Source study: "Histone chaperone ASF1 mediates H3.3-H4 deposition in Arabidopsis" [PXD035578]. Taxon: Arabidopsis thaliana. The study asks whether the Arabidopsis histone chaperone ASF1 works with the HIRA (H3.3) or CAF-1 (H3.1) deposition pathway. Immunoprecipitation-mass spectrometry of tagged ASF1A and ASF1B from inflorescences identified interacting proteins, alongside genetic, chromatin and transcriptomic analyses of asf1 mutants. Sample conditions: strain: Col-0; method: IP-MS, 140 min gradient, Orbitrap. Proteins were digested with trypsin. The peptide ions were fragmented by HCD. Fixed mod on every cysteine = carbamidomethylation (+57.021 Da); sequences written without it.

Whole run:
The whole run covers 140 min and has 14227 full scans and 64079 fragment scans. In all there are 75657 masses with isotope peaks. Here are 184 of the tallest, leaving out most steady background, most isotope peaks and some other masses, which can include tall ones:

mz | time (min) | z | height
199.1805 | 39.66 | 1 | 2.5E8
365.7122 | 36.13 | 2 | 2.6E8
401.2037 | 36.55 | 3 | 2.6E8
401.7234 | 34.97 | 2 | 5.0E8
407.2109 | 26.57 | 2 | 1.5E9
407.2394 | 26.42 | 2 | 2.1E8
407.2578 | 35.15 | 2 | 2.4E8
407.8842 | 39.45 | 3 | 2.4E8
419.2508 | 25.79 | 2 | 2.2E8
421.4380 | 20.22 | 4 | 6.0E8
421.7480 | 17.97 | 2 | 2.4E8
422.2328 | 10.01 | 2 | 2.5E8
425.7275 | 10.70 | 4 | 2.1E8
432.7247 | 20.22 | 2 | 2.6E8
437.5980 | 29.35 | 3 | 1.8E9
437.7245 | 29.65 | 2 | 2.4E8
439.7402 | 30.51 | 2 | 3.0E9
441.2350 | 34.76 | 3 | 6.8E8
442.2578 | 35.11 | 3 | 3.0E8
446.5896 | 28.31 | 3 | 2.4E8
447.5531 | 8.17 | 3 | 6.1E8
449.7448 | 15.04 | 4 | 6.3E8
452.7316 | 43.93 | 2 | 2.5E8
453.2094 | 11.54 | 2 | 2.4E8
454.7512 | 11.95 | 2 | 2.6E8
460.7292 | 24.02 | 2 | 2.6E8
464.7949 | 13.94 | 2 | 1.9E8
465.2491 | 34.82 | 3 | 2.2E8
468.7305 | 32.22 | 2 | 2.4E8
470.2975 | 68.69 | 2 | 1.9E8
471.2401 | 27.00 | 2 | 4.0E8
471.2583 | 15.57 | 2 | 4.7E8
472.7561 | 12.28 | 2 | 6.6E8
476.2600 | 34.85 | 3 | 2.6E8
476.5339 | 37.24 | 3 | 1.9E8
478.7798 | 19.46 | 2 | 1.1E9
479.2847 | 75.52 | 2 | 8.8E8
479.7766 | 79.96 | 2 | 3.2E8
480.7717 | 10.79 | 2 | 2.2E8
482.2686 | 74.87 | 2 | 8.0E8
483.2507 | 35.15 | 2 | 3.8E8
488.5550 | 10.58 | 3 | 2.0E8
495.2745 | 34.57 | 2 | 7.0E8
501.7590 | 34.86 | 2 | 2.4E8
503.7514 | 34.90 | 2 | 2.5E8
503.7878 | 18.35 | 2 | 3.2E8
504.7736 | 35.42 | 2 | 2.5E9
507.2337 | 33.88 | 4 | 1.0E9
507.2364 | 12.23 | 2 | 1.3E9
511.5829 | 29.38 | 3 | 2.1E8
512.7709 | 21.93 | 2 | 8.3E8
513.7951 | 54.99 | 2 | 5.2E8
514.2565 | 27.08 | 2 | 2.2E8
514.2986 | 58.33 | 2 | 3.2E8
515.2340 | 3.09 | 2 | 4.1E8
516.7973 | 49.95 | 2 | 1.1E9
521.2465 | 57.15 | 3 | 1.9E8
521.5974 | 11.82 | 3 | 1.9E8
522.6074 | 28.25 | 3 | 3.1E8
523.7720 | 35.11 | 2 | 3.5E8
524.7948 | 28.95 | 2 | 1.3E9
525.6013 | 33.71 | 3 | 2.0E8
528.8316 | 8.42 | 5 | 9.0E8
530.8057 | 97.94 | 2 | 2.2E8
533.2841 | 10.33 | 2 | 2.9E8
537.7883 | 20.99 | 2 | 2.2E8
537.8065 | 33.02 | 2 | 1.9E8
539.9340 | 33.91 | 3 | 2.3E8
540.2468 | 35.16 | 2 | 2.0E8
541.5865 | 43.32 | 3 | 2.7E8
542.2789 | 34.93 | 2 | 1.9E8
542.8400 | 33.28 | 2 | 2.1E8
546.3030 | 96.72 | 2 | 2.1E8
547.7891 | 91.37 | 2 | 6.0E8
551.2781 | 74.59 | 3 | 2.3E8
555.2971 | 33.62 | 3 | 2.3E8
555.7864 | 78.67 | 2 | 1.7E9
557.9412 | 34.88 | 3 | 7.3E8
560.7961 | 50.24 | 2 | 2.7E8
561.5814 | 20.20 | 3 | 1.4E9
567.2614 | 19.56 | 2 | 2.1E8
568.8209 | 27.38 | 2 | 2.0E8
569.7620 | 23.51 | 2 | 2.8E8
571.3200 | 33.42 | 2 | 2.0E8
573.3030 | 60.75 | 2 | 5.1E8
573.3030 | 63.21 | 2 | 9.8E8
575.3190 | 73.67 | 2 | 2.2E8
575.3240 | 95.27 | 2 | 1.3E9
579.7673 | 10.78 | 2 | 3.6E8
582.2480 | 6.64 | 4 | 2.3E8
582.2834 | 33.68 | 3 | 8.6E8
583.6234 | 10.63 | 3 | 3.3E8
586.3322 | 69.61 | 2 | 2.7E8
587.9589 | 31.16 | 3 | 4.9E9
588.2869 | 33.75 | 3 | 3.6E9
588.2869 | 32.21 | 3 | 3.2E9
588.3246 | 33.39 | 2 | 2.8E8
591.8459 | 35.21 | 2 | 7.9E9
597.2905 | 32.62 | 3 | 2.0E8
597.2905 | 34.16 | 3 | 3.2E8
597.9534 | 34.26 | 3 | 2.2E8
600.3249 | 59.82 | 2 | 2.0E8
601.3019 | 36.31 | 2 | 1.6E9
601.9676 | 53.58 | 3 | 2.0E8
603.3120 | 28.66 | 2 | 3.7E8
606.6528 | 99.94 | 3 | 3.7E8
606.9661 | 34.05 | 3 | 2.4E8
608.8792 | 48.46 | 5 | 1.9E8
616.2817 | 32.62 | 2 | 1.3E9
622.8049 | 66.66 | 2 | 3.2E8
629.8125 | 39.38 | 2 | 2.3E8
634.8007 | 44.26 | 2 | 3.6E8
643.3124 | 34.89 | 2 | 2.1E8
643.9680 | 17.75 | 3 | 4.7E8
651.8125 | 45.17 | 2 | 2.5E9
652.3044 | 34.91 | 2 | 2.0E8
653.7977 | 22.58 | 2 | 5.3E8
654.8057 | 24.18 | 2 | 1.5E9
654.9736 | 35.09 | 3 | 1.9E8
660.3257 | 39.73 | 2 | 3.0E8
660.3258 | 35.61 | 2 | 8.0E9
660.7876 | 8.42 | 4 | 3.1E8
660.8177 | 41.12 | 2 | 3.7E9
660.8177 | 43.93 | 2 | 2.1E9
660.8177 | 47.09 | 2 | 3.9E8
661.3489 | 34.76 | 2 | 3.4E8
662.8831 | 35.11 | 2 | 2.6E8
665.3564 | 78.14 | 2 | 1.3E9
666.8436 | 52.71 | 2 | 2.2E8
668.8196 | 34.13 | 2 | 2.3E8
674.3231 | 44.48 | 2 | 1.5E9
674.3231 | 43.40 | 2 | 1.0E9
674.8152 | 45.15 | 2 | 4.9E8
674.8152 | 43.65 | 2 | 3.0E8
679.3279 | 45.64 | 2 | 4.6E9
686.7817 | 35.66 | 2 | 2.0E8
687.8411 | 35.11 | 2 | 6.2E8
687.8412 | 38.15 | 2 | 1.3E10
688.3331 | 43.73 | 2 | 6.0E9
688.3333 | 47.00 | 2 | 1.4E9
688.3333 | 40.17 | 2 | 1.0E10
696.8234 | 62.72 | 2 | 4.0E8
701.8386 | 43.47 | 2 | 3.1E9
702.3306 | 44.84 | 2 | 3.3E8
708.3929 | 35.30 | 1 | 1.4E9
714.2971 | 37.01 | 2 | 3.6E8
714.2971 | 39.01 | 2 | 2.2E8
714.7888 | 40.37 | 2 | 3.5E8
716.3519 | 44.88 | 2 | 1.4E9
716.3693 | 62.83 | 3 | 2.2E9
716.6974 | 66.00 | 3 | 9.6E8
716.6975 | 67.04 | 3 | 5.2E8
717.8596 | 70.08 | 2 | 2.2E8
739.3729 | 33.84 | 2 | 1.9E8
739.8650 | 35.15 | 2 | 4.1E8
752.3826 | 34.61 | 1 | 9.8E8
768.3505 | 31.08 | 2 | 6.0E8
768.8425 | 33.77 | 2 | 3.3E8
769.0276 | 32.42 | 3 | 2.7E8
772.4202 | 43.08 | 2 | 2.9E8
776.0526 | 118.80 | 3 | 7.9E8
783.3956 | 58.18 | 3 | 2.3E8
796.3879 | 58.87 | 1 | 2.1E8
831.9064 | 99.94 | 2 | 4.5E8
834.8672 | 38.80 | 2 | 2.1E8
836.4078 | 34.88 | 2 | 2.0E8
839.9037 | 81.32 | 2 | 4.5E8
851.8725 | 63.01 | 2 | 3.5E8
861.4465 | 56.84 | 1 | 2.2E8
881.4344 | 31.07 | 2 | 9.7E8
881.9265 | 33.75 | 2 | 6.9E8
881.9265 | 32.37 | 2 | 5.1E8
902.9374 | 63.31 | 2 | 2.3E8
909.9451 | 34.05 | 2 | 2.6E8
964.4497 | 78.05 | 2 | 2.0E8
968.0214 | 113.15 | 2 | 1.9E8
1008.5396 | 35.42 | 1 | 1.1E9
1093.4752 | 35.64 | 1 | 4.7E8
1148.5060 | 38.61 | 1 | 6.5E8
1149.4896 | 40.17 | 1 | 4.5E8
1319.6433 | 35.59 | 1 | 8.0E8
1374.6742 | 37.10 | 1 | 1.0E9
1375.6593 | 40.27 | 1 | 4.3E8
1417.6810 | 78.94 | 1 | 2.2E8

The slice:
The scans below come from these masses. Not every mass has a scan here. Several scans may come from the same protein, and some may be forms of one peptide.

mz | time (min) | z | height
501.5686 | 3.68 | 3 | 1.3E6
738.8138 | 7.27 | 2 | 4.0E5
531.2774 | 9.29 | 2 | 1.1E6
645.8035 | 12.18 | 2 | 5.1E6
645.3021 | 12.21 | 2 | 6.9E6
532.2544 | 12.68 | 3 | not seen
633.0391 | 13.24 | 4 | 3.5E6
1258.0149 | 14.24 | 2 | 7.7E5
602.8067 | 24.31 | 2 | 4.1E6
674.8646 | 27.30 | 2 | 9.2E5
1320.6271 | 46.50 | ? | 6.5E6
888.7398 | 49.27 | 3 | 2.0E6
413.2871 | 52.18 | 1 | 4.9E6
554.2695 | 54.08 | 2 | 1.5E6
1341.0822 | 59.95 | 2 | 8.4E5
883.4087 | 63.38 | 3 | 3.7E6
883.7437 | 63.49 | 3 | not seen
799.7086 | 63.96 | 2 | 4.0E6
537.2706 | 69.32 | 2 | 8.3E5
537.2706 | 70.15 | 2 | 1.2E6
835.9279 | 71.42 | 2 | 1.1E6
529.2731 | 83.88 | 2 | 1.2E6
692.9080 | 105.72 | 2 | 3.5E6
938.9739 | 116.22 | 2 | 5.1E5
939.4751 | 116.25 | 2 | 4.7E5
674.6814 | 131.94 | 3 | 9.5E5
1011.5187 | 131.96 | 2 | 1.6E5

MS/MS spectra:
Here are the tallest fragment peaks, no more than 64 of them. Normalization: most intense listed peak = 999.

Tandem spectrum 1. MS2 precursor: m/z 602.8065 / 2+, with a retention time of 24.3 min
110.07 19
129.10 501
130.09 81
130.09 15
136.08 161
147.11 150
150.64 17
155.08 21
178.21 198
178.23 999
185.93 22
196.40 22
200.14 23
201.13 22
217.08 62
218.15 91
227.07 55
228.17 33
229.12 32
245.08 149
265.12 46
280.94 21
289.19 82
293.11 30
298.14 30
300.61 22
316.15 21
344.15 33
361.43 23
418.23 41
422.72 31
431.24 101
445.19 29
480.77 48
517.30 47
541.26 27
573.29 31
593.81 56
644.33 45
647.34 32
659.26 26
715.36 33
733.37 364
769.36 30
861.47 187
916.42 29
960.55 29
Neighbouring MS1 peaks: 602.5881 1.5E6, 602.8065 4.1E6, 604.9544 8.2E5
Leading candidate: EDVKSEVEAAK
Confidence: 99%
Fragment matches: 129.10: y1-H2O | 130.09: y1-NH3 | 147.11: y1 | 200.14: y2-H2O | 201.13: y2-NH3 | 217.08: a2 | 218.15: y2 | 227.07: b2-H2O | 228.17: internal VK | 229.12: internal EV | 245.08: b2 | 289.19: y3 | 316.15: a3 | 344.15: b3 | 418.23: y4 | 422.72: y8-NH3++ | 431.24: y8++ | 445.19: internal SEVE | 480.77: y9++ | 517.30: y5 | 541.26: b5-H2O | 593.81: prec-H2O++ | 715.36: y7-H2O | 733.37: y7 | 769.36: b7-H2O | 861.47: y8 | 916.42: b8 | 960.55: y9

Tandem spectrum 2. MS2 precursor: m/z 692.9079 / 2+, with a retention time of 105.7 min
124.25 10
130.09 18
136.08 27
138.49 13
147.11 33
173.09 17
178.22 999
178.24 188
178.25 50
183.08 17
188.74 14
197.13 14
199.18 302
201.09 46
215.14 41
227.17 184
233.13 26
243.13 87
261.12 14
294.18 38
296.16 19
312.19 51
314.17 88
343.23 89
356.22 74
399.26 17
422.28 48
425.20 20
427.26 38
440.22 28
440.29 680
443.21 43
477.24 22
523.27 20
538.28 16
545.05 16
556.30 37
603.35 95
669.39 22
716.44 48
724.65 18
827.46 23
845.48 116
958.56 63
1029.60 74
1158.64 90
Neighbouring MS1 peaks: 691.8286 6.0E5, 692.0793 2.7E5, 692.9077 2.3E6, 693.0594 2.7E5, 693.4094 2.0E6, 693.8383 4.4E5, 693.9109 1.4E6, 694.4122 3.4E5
Leading candidate: LLEALEIYPPVK
Confidence: 99%
Fragment matches: 130.09: y1-NH3 | 136.08: immonium Y | 147.11: y1 | 173.09: internal EA-CO | 183.08: internal EA-H2O | 197.13: internal PV | 199.18: a2 | 201.09: internal EA | 215.14: internal LE-CO | 227.17: b2 | 233.13: internal YP-CO | 243.13: internal LE | 261.12: internal YP | 294.18: internal PPV | 296.16: internal LEA-H2O | 314.17: internal LEA | 343.23: y3 | 356.22: b3 | 399.26: a4 | 422.28: y4-H2O | 427.26: b4 | 440.29: y4 | 443.21: internal EALE | 603.35: y5 | 669.39: b6 | 716.44: y6 | 827.46: y7-H2O | 845.48: y7 | 958.56: y8 | 1029.60: y9 | 1158.64: y10

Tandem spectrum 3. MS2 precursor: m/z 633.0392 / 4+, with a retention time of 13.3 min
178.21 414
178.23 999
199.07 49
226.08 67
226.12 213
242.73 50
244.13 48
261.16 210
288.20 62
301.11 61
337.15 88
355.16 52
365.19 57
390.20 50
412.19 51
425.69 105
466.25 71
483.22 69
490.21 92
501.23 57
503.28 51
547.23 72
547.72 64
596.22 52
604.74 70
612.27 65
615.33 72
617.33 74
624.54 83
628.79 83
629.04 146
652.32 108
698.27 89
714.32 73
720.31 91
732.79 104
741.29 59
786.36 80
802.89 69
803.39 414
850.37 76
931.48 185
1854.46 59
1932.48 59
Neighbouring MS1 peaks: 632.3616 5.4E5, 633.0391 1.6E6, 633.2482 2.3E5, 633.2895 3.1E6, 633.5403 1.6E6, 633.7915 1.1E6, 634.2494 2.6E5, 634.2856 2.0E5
Leading candidate: ENKEETHENN[Deamidated]GESVKGENLENK
Confidence: 80%
Other possibilities: ENKEETHEN[Deamidated]NGESVKGENLENK (10%)
Fragment matches (first sequence): 226.08: b2-H2O | 244.13: y2-NH3 | 261.16: y2 | 301.11: internal GEN | 355.16: b3-NH3 | 390.20: y3 | 425.69: b7-H2O++ | 466.25: y8++ | 483.22: b4-H2O | 490.21: b8-H2O++ | 501.23: b4 | 503.28: y4 | 547.23: b9-H2O++ | 547.72: b9-NH3++ | 604.74: b10-H2O++ | 612.27: b5-H2O | 617.33: y5 | 628.79: prec-NH3++++ | 629.04: prec-NH3++++ isotope | 652.32: y12++ | 698.27: b12-NH3++ | 741.29: b13-H2O++ | 786.36: y7-NH3 | 803.39: y7 | 850.37: b7-H2O | 931.48: y8

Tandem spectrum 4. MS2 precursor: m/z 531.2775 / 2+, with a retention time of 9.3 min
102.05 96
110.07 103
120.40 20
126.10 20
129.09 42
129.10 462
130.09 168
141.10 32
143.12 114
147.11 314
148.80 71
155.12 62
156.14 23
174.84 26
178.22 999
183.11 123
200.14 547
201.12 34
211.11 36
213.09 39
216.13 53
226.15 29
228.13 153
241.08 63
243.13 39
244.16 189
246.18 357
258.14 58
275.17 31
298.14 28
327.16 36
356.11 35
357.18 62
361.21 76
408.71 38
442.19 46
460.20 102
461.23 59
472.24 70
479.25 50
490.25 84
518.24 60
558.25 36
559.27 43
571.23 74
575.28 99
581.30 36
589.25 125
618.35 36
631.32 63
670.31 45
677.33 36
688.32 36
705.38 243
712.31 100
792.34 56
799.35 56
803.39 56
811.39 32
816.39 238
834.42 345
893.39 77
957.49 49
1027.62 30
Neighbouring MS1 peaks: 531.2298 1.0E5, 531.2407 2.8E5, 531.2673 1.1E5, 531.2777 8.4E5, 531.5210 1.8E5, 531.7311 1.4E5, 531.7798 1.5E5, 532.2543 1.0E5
Leading candidate: NLESKEDVK
Confidence: 99%
Fragment matches: 102.05: immonium E | 129.10: y1-H2O | 130.09: y1-NH3 | 147.11: y1 | 200.14: a2 | 211.11: b2-NH3 | 228.13: b2 | 246.18: y2 | 357.18: b3 | 361.21: y3 | 408.71: y7-H2O++ | 460.20: internal SKED | 472.24: y4-H2O | 490.25: y4 | 618.35: y5 | 705.38: y6 | 799.35: b7-NH3 | 834.42: y7

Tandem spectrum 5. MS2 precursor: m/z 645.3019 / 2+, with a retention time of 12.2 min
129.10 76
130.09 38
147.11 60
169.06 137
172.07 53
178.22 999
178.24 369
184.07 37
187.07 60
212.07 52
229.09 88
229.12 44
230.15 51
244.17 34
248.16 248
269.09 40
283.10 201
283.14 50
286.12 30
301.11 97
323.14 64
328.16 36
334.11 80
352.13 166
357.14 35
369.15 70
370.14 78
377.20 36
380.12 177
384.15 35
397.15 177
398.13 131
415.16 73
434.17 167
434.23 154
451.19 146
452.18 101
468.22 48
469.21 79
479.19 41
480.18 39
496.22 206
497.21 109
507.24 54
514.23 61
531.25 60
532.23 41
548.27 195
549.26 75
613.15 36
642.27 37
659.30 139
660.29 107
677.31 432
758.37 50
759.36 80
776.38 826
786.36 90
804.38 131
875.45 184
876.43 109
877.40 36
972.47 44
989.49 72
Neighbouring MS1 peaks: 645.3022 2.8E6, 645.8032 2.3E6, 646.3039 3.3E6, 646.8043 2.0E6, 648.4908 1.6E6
Leading candidate: EGNNVVENGETK
Confidence: 99%
Fragment matches: 129.10: y1-H2O | 130.09: y1-NH3 | 147.11: y1 | 169.06: b2-H2O | 172.07: internal GN | 187.07: b2 | 229.09: internal NN | 229.12: internal VE | 230.15: y2-H2O | 248.16: y2 | 283.10: b3-H2O | 286.12: internal GNN | 301.11: b3 | 377.20: y3 | 397.15: b4-H2O | 398.13: b4-NH3 | 415.16: b4 | 434.23: y4 | 496.22: b5-H2O | 531.25: y5-NH3 | 548.27: y5 | 659.30: y6-H2O | 677.31: y6 | 758.37: y7-H2O | 759.36: y7-NH3 | 776.38: y7 | 875.45: y8 | 972.47: y9-NH3 | 989.49: y9

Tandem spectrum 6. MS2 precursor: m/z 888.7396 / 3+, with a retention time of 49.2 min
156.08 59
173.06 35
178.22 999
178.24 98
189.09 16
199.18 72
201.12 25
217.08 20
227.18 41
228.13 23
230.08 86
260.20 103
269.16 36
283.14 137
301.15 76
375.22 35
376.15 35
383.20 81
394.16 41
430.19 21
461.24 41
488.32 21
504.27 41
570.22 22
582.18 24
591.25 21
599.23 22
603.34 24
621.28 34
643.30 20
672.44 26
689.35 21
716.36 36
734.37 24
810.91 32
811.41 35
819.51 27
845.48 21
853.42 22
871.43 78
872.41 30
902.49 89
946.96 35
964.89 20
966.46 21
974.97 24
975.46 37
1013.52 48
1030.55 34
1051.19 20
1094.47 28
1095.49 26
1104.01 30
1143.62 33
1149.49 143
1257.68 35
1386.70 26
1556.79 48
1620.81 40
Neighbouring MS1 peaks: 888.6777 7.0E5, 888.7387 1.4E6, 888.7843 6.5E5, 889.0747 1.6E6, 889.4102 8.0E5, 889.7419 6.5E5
Leading candidate: GDGVEGSNGGDVSM[Oxidation]ENLQGNKVEDLK
Confidence: 99%
Fragment matches: 173.06: b2 | 230.08: b3 | 260.20: y2 | 375.22: y3 | 504.27: y4 | 603.34: y5 | 810.91: y14++ | 811.41: y14++ isotope | 845.48: y7 | 902.49: y8 | 966.46: y18-NH3++ | 974.97: y18++ | 1013.52: y9-NH3 | 1030.55: y9 | 1095.49: y21-NH3++ | 1104.01: y21++ | 1143.62: y10 | 1257.68: y11 | 1386.70: y12 | 1556.79: y14-CH4SO | 1620.81: y14

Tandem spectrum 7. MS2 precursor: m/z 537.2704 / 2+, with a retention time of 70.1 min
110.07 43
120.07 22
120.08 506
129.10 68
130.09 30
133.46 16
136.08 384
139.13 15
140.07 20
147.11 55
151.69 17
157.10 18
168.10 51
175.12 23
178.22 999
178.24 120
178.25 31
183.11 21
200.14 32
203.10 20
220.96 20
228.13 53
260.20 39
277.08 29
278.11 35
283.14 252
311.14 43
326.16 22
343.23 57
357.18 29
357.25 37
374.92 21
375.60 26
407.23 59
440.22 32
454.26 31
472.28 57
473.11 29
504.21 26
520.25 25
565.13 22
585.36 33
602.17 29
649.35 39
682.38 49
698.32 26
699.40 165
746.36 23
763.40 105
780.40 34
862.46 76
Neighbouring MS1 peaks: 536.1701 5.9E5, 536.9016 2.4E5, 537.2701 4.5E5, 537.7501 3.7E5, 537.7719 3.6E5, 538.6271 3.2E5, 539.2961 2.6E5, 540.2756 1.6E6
Leading candidate: FYNIEM[Oxidation]LK
Confidence: 99%
Fragment matches: 120.08: immonium F | 129.10: y1-H2O | 130.09: y1-NH3 | 136.08: immonium Y | 147.11: y1 | 260.20: y2 | 283.14: a2 | 311.14: b2 | 343.23: y3-CH4SO | 357.18: internal NIE | 407.23: y3 | 472.28: y4-CH4SO | 520.25: b4-H2O | 585.36: y5-CH4SO | 649.35: y5 | 699.40: y6-CH4SO | 763.40: y6 | 862.46: y7-CH4SO

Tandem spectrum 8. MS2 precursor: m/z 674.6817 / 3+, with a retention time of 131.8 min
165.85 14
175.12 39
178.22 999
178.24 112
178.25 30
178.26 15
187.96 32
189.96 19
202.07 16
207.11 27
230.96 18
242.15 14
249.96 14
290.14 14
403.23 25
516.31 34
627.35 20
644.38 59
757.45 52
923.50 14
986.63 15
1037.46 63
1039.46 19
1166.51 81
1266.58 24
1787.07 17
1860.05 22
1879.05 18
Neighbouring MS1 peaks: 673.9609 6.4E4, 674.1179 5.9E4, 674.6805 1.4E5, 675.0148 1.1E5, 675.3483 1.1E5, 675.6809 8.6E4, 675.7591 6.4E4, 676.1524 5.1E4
Leading candidate: SFDRPFTADEVLQLLDR
Confidence: 99%
Fragment matches: 175.12: y1 | 207.11: a2 | 290.14: y2 | 403.23: y3 | 516.31: y4 | 644.38: y5 | 757.45: y6 | 1037.46: b9 | 1166.51: b10

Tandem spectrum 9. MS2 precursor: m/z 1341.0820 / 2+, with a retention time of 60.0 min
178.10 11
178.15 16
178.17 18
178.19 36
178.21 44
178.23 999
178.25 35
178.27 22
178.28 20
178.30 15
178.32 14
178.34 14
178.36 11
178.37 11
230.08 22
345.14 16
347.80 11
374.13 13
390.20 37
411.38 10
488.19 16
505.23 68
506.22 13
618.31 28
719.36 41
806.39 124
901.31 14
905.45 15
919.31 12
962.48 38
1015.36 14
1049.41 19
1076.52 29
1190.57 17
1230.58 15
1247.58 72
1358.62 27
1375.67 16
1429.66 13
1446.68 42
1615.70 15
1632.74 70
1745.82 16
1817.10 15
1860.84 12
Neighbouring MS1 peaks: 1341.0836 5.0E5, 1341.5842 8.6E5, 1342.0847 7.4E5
Leading candidate: NDGSSMTENLGEAQGNNGVSTIDNEK
Confidence: 99%
Fragment matches: 230.08: b2 | 374.13: b4 | 390.20: y3 | 488.19: y4-NH3 | 505.23: y4 | 618.31: y5 | 719.36: y6 | 806.39: y7 | 905.45: y8 | 919.31: b9-NH3 | 962.48: y9 | 1049.41: b10 | 1076.52: y10 | 1190.57: y11 | 1230.58: y12-NH3 | 1247.58: y12 | 1358.62: y13-NH3 | 1375.67: y13 | 1429.66: y14-NH3 | 1446.68: y14 | 1615.70: y16-NH3 | 1632.74: y16 | 1745.82: y17

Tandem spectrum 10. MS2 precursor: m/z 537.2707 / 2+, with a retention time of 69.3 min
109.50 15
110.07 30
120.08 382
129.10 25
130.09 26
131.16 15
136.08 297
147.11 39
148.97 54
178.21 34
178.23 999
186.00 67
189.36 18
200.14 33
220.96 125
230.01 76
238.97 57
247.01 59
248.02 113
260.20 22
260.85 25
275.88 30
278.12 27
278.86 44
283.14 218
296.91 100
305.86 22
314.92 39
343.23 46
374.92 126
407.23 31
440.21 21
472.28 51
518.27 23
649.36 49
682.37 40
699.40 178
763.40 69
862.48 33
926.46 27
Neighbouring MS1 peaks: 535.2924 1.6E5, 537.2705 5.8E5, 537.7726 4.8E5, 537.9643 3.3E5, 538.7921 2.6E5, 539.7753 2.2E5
The same precursor as scan 7. Recurring here: scan 7's y1, y2, y3, y5 and y6.
Leading candidate: FYNIEM[Oxidation]LK
Confidence: 99%
Fragment matches: 120.08: immonium F | 129.10: y1-H2O | 130.09: y1-NH3 | 136.08: immonium Y | 147.11: y1 | 260.20: y2 | 283.14: a2 | 343.23: y3-CH4SO | 407.23: y3 | 472.28: y4-CH4SO | 518.27: y4-H2O | 649.36: y5 | 699.40: y6-CH4SO | 763.40: y6 | 926.46: y7

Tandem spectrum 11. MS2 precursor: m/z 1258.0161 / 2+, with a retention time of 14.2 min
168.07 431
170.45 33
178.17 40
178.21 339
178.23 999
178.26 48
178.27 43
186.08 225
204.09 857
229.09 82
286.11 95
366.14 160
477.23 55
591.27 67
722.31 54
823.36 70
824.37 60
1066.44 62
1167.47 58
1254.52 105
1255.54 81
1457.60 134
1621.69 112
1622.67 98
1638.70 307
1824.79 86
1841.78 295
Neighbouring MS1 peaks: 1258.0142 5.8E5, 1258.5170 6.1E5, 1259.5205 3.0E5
Leading candidate: NNGVSTNETMNSENK with an N-glycan of about 876 Da, composition not settled
Confidence: 90%
Fragment matches: 168.07: ox HexNAc-2H2O | 186.08: ox HexNAc-H2O | 204.09: ox HexNAc | 229.09: b2 | 286.11: b3 | 366.14: ox HexHexNAc | 477.23: y4 | 591.27: y5 | 722.31: y6 | 823.36: y7 | 1066.44: y9 | 1167.47: y10 | 1254.52: y11 | 1638.70: Y0 | 1841.78: Y1

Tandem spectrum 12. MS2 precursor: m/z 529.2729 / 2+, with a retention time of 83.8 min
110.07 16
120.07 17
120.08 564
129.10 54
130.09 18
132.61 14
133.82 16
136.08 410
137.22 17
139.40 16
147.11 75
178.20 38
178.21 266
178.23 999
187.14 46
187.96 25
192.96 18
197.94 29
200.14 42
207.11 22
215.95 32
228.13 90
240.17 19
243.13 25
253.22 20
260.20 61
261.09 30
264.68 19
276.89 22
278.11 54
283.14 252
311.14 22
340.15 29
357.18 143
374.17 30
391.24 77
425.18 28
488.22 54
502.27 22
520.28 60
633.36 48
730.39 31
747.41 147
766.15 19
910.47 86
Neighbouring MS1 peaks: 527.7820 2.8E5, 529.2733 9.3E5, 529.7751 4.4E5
Compared with scan 7, the neutral mass is about 15.99 Da lighter. The peaks in common include scan 7's b2, y1 and y2. Moved by the same mass: scan 7's y3 to 391.24, y5 to 633.36, y6 to 747.41.
Leading candidate: FYNIEMLK
Confidence: 99%
Fragment matches: 120.08: immonium F | 129.10: y1-H2O | 130.09: y1-NH3 | 136.08: immonium Y | 147.11: y1 | 200.14: internal NI-CO | 228.13: internal NI | 243.13: internal IE | 260.20: y2 | 261.09: internal EM | 278.11: internal YN | 283.14: a2 | 311.14: b2 | 357.18: internal NIE | 374.17: internal IEM | 391.24: y3 | 425.18: b3 | 488.22: internal NIEM | 502.27: y4-H2O | 520.28: y4 | 633.36: y5 | 730.39: y6-NH3 | 747.41: y6 | 910.47: y7

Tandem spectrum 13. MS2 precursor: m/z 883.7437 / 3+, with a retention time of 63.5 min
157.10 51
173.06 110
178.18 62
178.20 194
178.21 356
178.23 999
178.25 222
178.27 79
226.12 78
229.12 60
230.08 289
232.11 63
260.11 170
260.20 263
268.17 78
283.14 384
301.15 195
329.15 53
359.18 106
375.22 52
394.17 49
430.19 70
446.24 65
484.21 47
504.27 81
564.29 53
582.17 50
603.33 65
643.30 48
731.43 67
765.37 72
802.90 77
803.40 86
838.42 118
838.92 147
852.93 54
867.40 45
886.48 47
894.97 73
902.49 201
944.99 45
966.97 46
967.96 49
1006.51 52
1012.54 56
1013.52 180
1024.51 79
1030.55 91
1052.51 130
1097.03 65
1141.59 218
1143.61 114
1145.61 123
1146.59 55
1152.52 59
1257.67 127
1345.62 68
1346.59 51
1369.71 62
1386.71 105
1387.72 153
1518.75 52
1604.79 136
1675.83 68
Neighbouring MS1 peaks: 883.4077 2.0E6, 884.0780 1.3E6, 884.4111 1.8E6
Leading candidate: GDGVEGSNGGDVSMENLQGNKVEDLK selected as M+1
Confidence: 98%
Fragment matches: 173.06: b2 | 230.08: b3 | 260.20: y2 | 301.15: a4 | 329.15: b4 | 375.22: y3 | 504.27: y4 | 603.33: y5 | 731.43: y6 | 802.90: y14++ | 803.40: y14++ isotope | 902.49: y8 | 966.97: y18++ | 1012.54: y9-H2O | 1013.52: y9-NH3 | 1030.55: y9 | 1257.67: y11 | 1369.71: y12-NH3 | 1386.71: y12 | 1387.72: y12 isotope | 1604.79: y14

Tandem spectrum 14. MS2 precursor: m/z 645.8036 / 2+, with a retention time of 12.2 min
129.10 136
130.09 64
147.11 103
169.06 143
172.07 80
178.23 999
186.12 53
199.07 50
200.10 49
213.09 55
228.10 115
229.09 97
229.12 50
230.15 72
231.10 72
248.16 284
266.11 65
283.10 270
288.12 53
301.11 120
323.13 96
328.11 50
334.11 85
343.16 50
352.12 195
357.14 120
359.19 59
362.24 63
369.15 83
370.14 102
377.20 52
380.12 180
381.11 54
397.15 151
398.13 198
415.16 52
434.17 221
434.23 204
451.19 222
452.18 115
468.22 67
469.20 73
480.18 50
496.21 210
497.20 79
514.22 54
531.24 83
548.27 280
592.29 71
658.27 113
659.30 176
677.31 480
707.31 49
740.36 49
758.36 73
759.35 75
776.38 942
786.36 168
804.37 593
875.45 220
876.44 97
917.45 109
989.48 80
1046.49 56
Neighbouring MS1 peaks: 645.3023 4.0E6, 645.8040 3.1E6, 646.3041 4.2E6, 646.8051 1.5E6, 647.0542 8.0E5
Leading candidate: EGNNVVENGETK selected as M+1
Confidence: 99%
Fragment matches: 129.10: y1-H2O | 130.09: y1-NH3 | 147.11: y1 | 169.06: b2-H2O | 172.07: internal GN | 213.09: internal ET-H2O | 229.09: internal NN | 229.12: internal VE | 230.15: y2-H2O | 231.10: internal ET | 248.16: y2 | 283.10: b3-H2O | 288.12: internal GET | 301.11: b3 | 343.16: internal VEN | 359.19: y3-H2O | 377.20: y3 | 397.15: b4-H2O | 398.13: b4-NH3 | 415.16: b4 | 434.23: y4 | 496.21: b5-H2O | 497.20: b5-NH3 | 514.22: b5 | 531.24: y5-NH3 | 548.27: y5 | 659.30: y6-H2O | 677.31: y6 | 758.36: y7-H2O | 759.35: y7-NH3 | 776.38: y7 | 875.45: y8 | 989.48: y9

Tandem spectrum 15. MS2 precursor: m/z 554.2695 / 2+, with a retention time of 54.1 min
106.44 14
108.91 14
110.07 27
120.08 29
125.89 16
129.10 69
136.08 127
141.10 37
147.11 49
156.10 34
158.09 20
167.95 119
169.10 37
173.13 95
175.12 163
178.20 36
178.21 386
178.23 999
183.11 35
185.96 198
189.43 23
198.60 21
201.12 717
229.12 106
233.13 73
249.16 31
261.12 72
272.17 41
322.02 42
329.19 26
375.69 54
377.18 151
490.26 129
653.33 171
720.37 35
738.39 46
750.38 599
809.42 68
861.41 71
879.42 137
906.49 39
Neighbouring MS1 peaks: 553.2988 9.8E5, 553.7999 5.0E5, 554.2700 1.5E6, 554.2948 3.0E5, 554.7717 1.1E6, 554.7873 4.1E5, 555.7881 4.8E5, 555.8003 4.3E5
Leading candidate: DIEPYISDR
Confidence: 99%
Fragment matches: 136.08: immonium Y | 158.09: y1-NH3 | 175.12: y1 | 201.12: a2 | 229.12: b2 | 233.13: internal PY-CO | 261.12: internal PY | 375.69: y6++ | 377.18: y3 | 490.26: y4 | 653.33: y5 | 750.38: y6 | 861.41: y7-H2O | 879.42: y7

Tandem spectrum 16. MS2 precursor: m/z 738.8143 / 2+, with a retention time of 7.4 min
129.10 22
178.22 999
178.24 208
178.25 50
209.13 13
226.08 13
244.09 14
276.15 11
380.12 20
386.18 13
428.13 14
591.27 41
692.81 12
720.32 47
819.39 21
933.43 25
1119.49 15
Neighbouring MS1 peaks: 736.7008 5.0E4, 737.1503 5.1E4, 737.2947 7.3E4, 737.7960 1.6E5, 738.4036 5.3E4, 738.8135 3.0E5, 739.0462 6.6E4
Leading candidate: ENNGENVESNNEK
Confidence: 90%
Fragment matches: 129.10: y1-H2O | 226.08: b2-H2O | 244.09: b2 | 276.15: y2 | 591.27: y5 | 720.32: y6 | 819.39: y7 | 933.43: y8 | 1119.49: y10

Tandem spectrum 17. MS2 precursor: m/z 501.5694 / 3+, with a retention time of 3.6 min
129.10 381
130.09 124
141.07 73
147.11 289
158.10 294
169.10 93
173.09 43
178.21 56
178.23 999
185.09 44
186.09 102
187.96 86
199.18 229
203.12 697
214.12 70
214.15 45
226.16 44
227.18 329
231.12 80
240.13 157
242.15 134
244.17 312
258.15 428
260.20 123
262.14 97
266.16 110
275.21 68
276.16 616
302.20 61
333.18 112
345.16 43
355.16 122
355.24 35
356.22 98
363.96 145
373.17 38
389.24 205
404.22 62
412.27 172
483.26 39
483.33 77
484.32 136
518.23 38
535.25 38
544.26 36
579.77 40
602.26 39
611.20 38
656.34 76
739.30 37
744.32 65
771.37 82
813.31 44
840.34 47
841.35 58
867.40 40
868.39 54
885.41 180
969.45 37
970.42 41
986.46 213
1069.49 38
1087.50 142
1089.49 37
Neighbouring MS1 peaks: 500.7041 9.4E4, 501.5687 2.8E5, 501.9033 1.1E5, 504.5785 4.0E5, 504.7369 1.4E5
Leading candidate: MVNATTNDEDHKK
Confidence: 99%
Fragment matches: 129.10: y1-H2O | 130.09: y1-NH3 | 147.11: y1 | 203.12: a2 | 231.12: b2 | 275.21: y2 | 345.16: b3 | 412.27: y3 | 535.25: y9-H2O++ | 544.26: y9++ | 579.77: y10++ | 656.34: y5 | 771.37: y6 | 867.40: y7-H2O | 868.39: y7-NH3 | 885.41: y7 | 986.46: y8 | 1069.49: y9-H2O | 1087.50: y9

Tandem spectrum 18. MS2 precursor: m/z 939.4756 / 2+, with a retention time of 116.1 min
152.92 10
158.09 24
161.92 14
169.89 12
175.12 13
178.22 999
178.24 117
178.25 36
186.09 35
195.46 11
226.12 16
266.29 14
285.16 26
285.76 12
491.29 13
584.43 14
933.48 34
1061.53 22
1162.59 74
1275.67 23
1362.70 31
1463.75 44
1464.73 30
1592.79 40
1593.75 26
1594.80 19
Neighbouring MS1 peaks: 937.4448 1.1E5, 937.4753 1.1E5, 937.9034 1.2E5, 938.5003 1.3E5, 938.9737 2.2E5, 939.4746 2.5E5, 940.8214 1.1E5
Leading candidate: NAVETSITQWEQTITR selected as M+1
Confidence: 99%
Fragment matches: 158.09: a2 | 175.12: y1 | 186.09: b2 | 285.16: b3 | 933.48: y7 | 1061.53: y8 | 1162.59: y9 | 1275.67: y10 | 1362.70: y11 | 1463.75: y12 | 1592.79: y13

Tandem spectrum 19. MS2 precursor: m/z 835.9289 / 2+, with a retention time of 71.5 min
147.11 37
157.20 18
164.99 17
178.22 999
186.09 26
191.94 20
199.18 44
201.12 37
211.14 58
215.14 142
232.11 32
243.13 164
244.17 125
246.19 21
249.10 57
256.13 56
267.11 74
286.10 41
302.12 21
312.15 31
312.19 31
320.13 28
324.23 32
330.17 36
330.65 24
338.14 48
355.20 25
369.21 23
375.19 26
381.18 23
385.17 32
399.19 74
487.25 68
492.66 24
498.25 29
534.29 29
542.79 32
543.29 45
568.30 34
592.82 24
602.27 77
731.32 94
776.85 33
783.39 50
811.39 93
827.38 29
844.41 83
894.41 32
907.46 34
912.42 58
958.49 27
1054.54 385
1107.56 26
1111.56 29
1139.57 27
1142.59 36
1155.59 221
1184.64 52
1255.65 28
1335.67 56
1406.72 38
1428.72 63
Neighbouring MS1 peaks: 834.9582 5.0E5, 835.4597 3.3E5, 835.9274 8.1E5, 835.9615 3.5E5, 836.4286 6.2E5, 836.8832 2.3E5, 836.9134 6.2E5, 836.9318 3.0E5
Leading candidate: LESSVTPLIEDNEPK
Confidence: 99%
Fragment matches: 147.11: y1 | 215.14: a2 | 243.13: b2 | 244.17: y2 | 312.15: b3-H2O | 312.19: internal TPL | 324.23: internal PLI | 330.17: b3 | 355.20: y3-H2O | 375.19: internal SSVT | 399.19: b4-H2O | 487.25: y4 | 498.25: b5-H2O | 568.30: internal PLIED | 602.27: y5 | 731.32: y6 | 827.38: y7-NH3 | 844.41: y7 | 1054.54: y9 | 1155.59: y10 | 1428.72: y13

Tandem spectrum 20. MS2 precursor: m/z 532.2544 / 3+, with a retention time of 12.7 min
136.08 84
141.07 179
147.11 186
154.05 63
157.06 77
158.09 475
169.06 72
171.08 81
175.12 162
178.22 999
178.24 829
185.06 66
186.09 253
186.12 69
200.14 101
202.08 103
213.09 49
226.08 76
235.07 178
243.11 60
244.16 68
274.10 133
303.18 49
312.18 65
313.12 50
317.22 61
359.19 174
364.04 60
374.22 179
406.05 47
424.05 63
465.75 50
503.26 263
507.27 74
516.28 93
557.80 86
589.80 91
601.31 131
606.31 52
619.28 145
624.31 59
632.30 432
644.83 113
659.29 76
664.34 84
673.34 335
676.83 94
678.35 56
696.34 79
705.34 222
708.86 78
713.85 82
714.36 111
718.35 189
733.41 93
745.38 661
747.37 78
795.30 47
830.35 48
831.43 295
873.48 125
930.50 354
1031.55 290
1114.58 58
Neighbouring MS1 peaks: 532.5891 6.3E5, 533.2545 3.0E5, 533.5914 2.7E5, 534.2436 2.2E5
Leading candidate: NAGSSM[Oxidation]TGKLEEAQR
Confidence: 99%
Fragment matches: 158.09: a2 | 169.06: b2-NH3 | 175.12: y1 | 186.09: b2 | 186.12: internal GK | 226.08: b3-NH3 | 235.07: internal SM[Oxidation] | 243.11: b3 | 303.18: y2 | 313.12: b4-NH3 | 374.22: y3 | 465.75: y8++ | 503.26: y4 | 507.27: y9-H2O++ | 516.28: y9++ | 557.80: y10-CH4SO++ | 589.80: y10++ | 624.31: y11-H2O++ | 632.30: y5 | 644.83: y12-CH4SO++ | 673.34: y13-CH4SO++ | 676.83: y12++ | 705.34: y13++ | 745.38: y6 | 873.48: y7 | 930.50: y8 | 1031.55: y9 | 1114.58: y10-CH4SO

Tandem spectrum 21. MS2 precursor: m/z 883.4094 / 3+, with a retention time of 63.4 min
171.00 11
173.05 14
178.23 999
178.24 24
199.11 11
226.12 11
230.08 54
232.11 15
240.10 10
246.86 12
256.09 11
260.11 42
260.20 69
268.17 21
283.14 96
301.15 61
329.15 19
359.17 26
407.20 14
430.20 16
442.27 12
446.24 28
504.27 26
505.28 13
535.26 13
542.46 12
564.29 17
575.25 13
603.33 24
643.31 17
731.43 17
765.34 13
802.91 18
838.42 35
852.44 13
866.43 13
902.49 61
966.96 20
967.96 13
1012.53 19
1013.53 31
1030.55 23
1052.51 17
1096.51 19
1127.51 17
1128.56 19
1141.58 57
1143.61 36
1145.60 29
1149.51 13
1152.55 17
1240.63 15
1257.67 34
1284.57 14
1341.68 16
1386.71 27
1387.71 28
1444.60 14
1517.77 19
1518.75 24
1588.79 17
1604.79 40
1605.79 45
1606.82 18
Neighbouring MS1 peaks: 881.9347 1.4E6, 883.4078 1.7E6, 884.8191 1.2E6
Compared with scan 6, this peptide measures about 15.99 Da lighter. Recurring here: that scan's b3, y2, y4, y5, y8, y9, y11 and y12. Shifted by that mass, divided by the ion's charge: that scan's y14 to 1604.79, y14++ to 802.91, y18++ to 966.96.
Leading candidate: GDGVEGSNGGDVSMENLQGNKVEDLK
Confidence: 99%
Fragment matches: 173.05: b2 | 230.08: b3 | 260.20: y2 | 301.15: a4 | 329.15: b4 | 504.27: y4 | 603.33: y5 | 731.43: y6 | 802.91: y14++ | 852.44: y15++ | 902.49: y8 | 966.96: y18++ | 1012.53: y9-H2O | 1013.53: y9-NH3 | 1030.55: y9 | 1257.67: y11 | 1386.71: y12 | 1387.71: y12 isotope | 1517.77: y13 | 1604.79: y14 | 1605.79: y14 isotope

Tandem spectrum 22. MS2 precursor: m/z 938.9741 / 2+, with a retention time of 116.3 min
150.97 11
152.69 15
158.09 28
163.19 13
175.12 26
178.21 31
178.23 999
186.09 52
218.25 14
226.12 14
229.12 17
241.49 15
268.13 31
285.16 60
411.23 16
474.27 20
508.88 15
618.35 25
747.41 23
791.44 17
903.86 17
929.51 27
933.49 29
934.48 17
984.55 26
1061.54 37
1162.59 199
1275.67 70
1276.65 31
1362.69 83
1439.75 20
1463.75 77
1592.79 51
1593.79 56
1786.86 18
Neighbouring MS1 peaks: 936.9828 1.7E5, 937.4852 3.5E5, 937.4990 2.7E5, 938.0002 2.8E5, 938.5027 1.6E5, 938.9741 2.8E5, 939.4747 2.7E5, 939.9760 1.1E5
Leading candidate: NAVETSITQWEQTITR
Confidence: 99%
Fragment matches: 158.09: a2 | 175.12: y1 | 186.09: b2 | 268.13: b3-NH3 | 285.16: b3 | 618.35: y5 | 747.41: y6 | 933.49: y7 | 1061.54: y8 | 1162.59: y9 | 1275.67: y10 | 1362.69: y11 | 1463.75: y12 | 1592.79: y13 | 1593.79: y13 isotope

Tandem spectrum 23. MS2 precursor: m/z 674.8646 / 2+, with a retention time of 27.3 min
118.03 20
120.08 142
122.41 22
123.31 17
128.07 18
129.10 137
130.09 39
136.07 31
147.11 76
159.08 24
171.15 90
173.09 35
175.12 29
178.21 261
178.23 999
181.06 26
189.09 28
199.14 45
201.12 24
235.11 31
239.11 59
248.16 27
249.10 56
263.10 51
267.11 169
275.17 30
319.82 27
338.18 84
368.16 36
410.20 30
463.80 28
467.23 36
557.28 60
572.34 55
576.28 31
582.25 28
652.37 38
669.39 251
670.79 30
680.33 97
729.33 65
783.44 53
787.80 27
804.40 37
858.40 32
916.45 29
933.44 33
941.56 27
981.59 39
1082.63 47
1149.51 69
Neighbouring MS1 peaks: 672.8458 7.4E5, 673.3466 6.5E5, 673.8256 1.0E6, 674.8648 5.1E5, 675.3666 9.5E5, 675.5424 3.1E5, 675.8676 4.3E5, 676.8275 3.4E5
Leading candidate: HETVVNPPNTIK
Confidence: 99%
Fragment matches: 129.10: y1-H2O | 130.09: y1-NH3 | 147.11: y1 | 239.11: a2 | 249.10: b2-H2O | 267.11: b2 | 368.16: b3 | 410.20: internal PPNT | 467.23: b4 | 572.34: y5 | 652.37: y6-NH3 | 669.39: y6 | 680.33: b6 | 783.44: y7 | 981.59: y9 | 1082.63: y10

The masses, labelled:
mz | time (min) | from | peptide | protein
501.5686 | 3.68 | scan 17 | MVNATTNDEDHKK | Transmembrane protein, putative (DUF1216) (Q9LH98)
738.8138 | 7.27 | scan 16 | ENNGENVESNNEK | Transmembrane protein, putative (DUF1216) (Q9LH98)
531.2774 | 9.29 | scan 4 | NLESKEDVK | Transmembrane protein, putative (DUF1216) (Q9LH98)
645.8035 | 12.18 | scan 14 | EGNNVVENGETK selected as M+1 | Transmembrane protein, putative (DUF1216) (Q9LH98)
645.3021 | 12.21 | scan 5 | EGNNVVENGETK | Transmembrane protein, putative (DUF1216) (Q9LH98)
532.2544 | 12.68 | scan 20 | NAGSSM[Oxidation]TGKLEEAQR | Transmembrane protein, putative (DUF1216) (Q9LH98)
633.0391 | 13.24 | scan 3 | ENKEETHENN[Deamidated]GESVKGENLENK (uncertain) | Transmembrane protein, putative (DUF1216) (Q9LH98)
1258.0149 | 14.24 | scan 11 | NNGVSTNETMNSENK, glycosylated (about 876 Da of glycan, composition uncertain) | Transmembrane protein, putative (DUF1216) (Q9LH98)
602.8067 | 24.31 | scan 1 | EDVKSEVEAAK | Transmembrane protein, putative (DUF1216) (Q9LH98)
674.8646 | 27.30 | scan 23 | HETVVNPPNTIK | Transmembrane protein, putative (DUF1216) (Q9LH98)
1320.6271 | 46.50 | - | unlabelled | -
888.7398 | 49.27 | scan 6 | GDGVEGSNGGDVSM[Oxidation]ENLQGNKVEDLK | Transmembrane protein, putative (DUF1216) (Q9LH98)
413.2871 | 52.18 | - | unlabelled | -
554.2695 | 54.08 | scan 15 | DIEPYISDR | Transmembrane protein, putative (DUF1216) (Q9LH98)
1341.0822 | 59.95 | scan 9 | NDGSSMTENLGEAQGNNGVSTIDNEK | Transmembrane protein, putative (DUF1216) (Q9LH98)
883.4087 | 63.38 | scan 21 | GDGVEGSNGGDVSMENLQGNKVEDLK | Transmembrane protein, putative (DUF1216) (Q9LH98)
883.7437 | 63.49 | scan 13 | GDGVEGSNGGDVSMENLQGNKVEDLK selected as M+1 | Transmembrane protein, putative (DUF1216) (Q9LH98)
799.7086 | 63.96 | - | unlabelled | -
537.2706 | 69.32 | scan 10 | FYNIEM[Oxidation]LK | SNS1 (A0A178W650)
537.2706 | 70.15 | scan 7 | FYNIEM[Oxidation]LK | SNS1 (A0A178W650)
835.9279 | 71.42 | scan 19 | LESSVTPLIEDNEPK | Transmembrane protein, putative (DUF1216) (Q9LH98)
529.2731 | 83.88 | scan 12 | FYNIEMLK | SNS1 (A0A178W650)
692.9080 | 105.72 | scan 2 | LLEALEIYPPVK | SNS1 (A0A178W650)
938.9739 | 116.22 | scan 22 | NAVETSITQWEQTITR | Transmembrane protein, putative (DUF1216) (Q9LH98)
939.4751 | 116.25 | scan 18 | NAVETSITQWEQTITR selected as M+1 | Transmembrane protein, putative (DUF1216) (Q9LH98)
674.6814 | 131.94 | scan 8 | SFDRPFTADEVLQLLDR | SNS1 (A0A178W650)
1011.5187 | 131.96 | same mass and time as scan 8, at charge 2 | SFDRPFTADEVLQLLDR | SNS1 (A0A178W650)

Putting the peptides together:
- Scans 1, 3, 4, 5, 6, 9, 11, 13, 14, 15, 16, 17, 18, 19, 20, 21, 22 and 23: 14 peptides of Transmembrane protein, putative (DUF1216) (At3g28770, Q9LH98). These scans cover residues 25-45, 76-90, 160-175, 225-275, 292-333, 366-395 and 405-439 of its 2081 residues.
- Scans 2, 7, 8, 10 and 12: 3 peptides of SNS1 (AXX17_At1g26830, A0A178W650). These scans cover residues 51-62 and 82-106 of its 133 residues.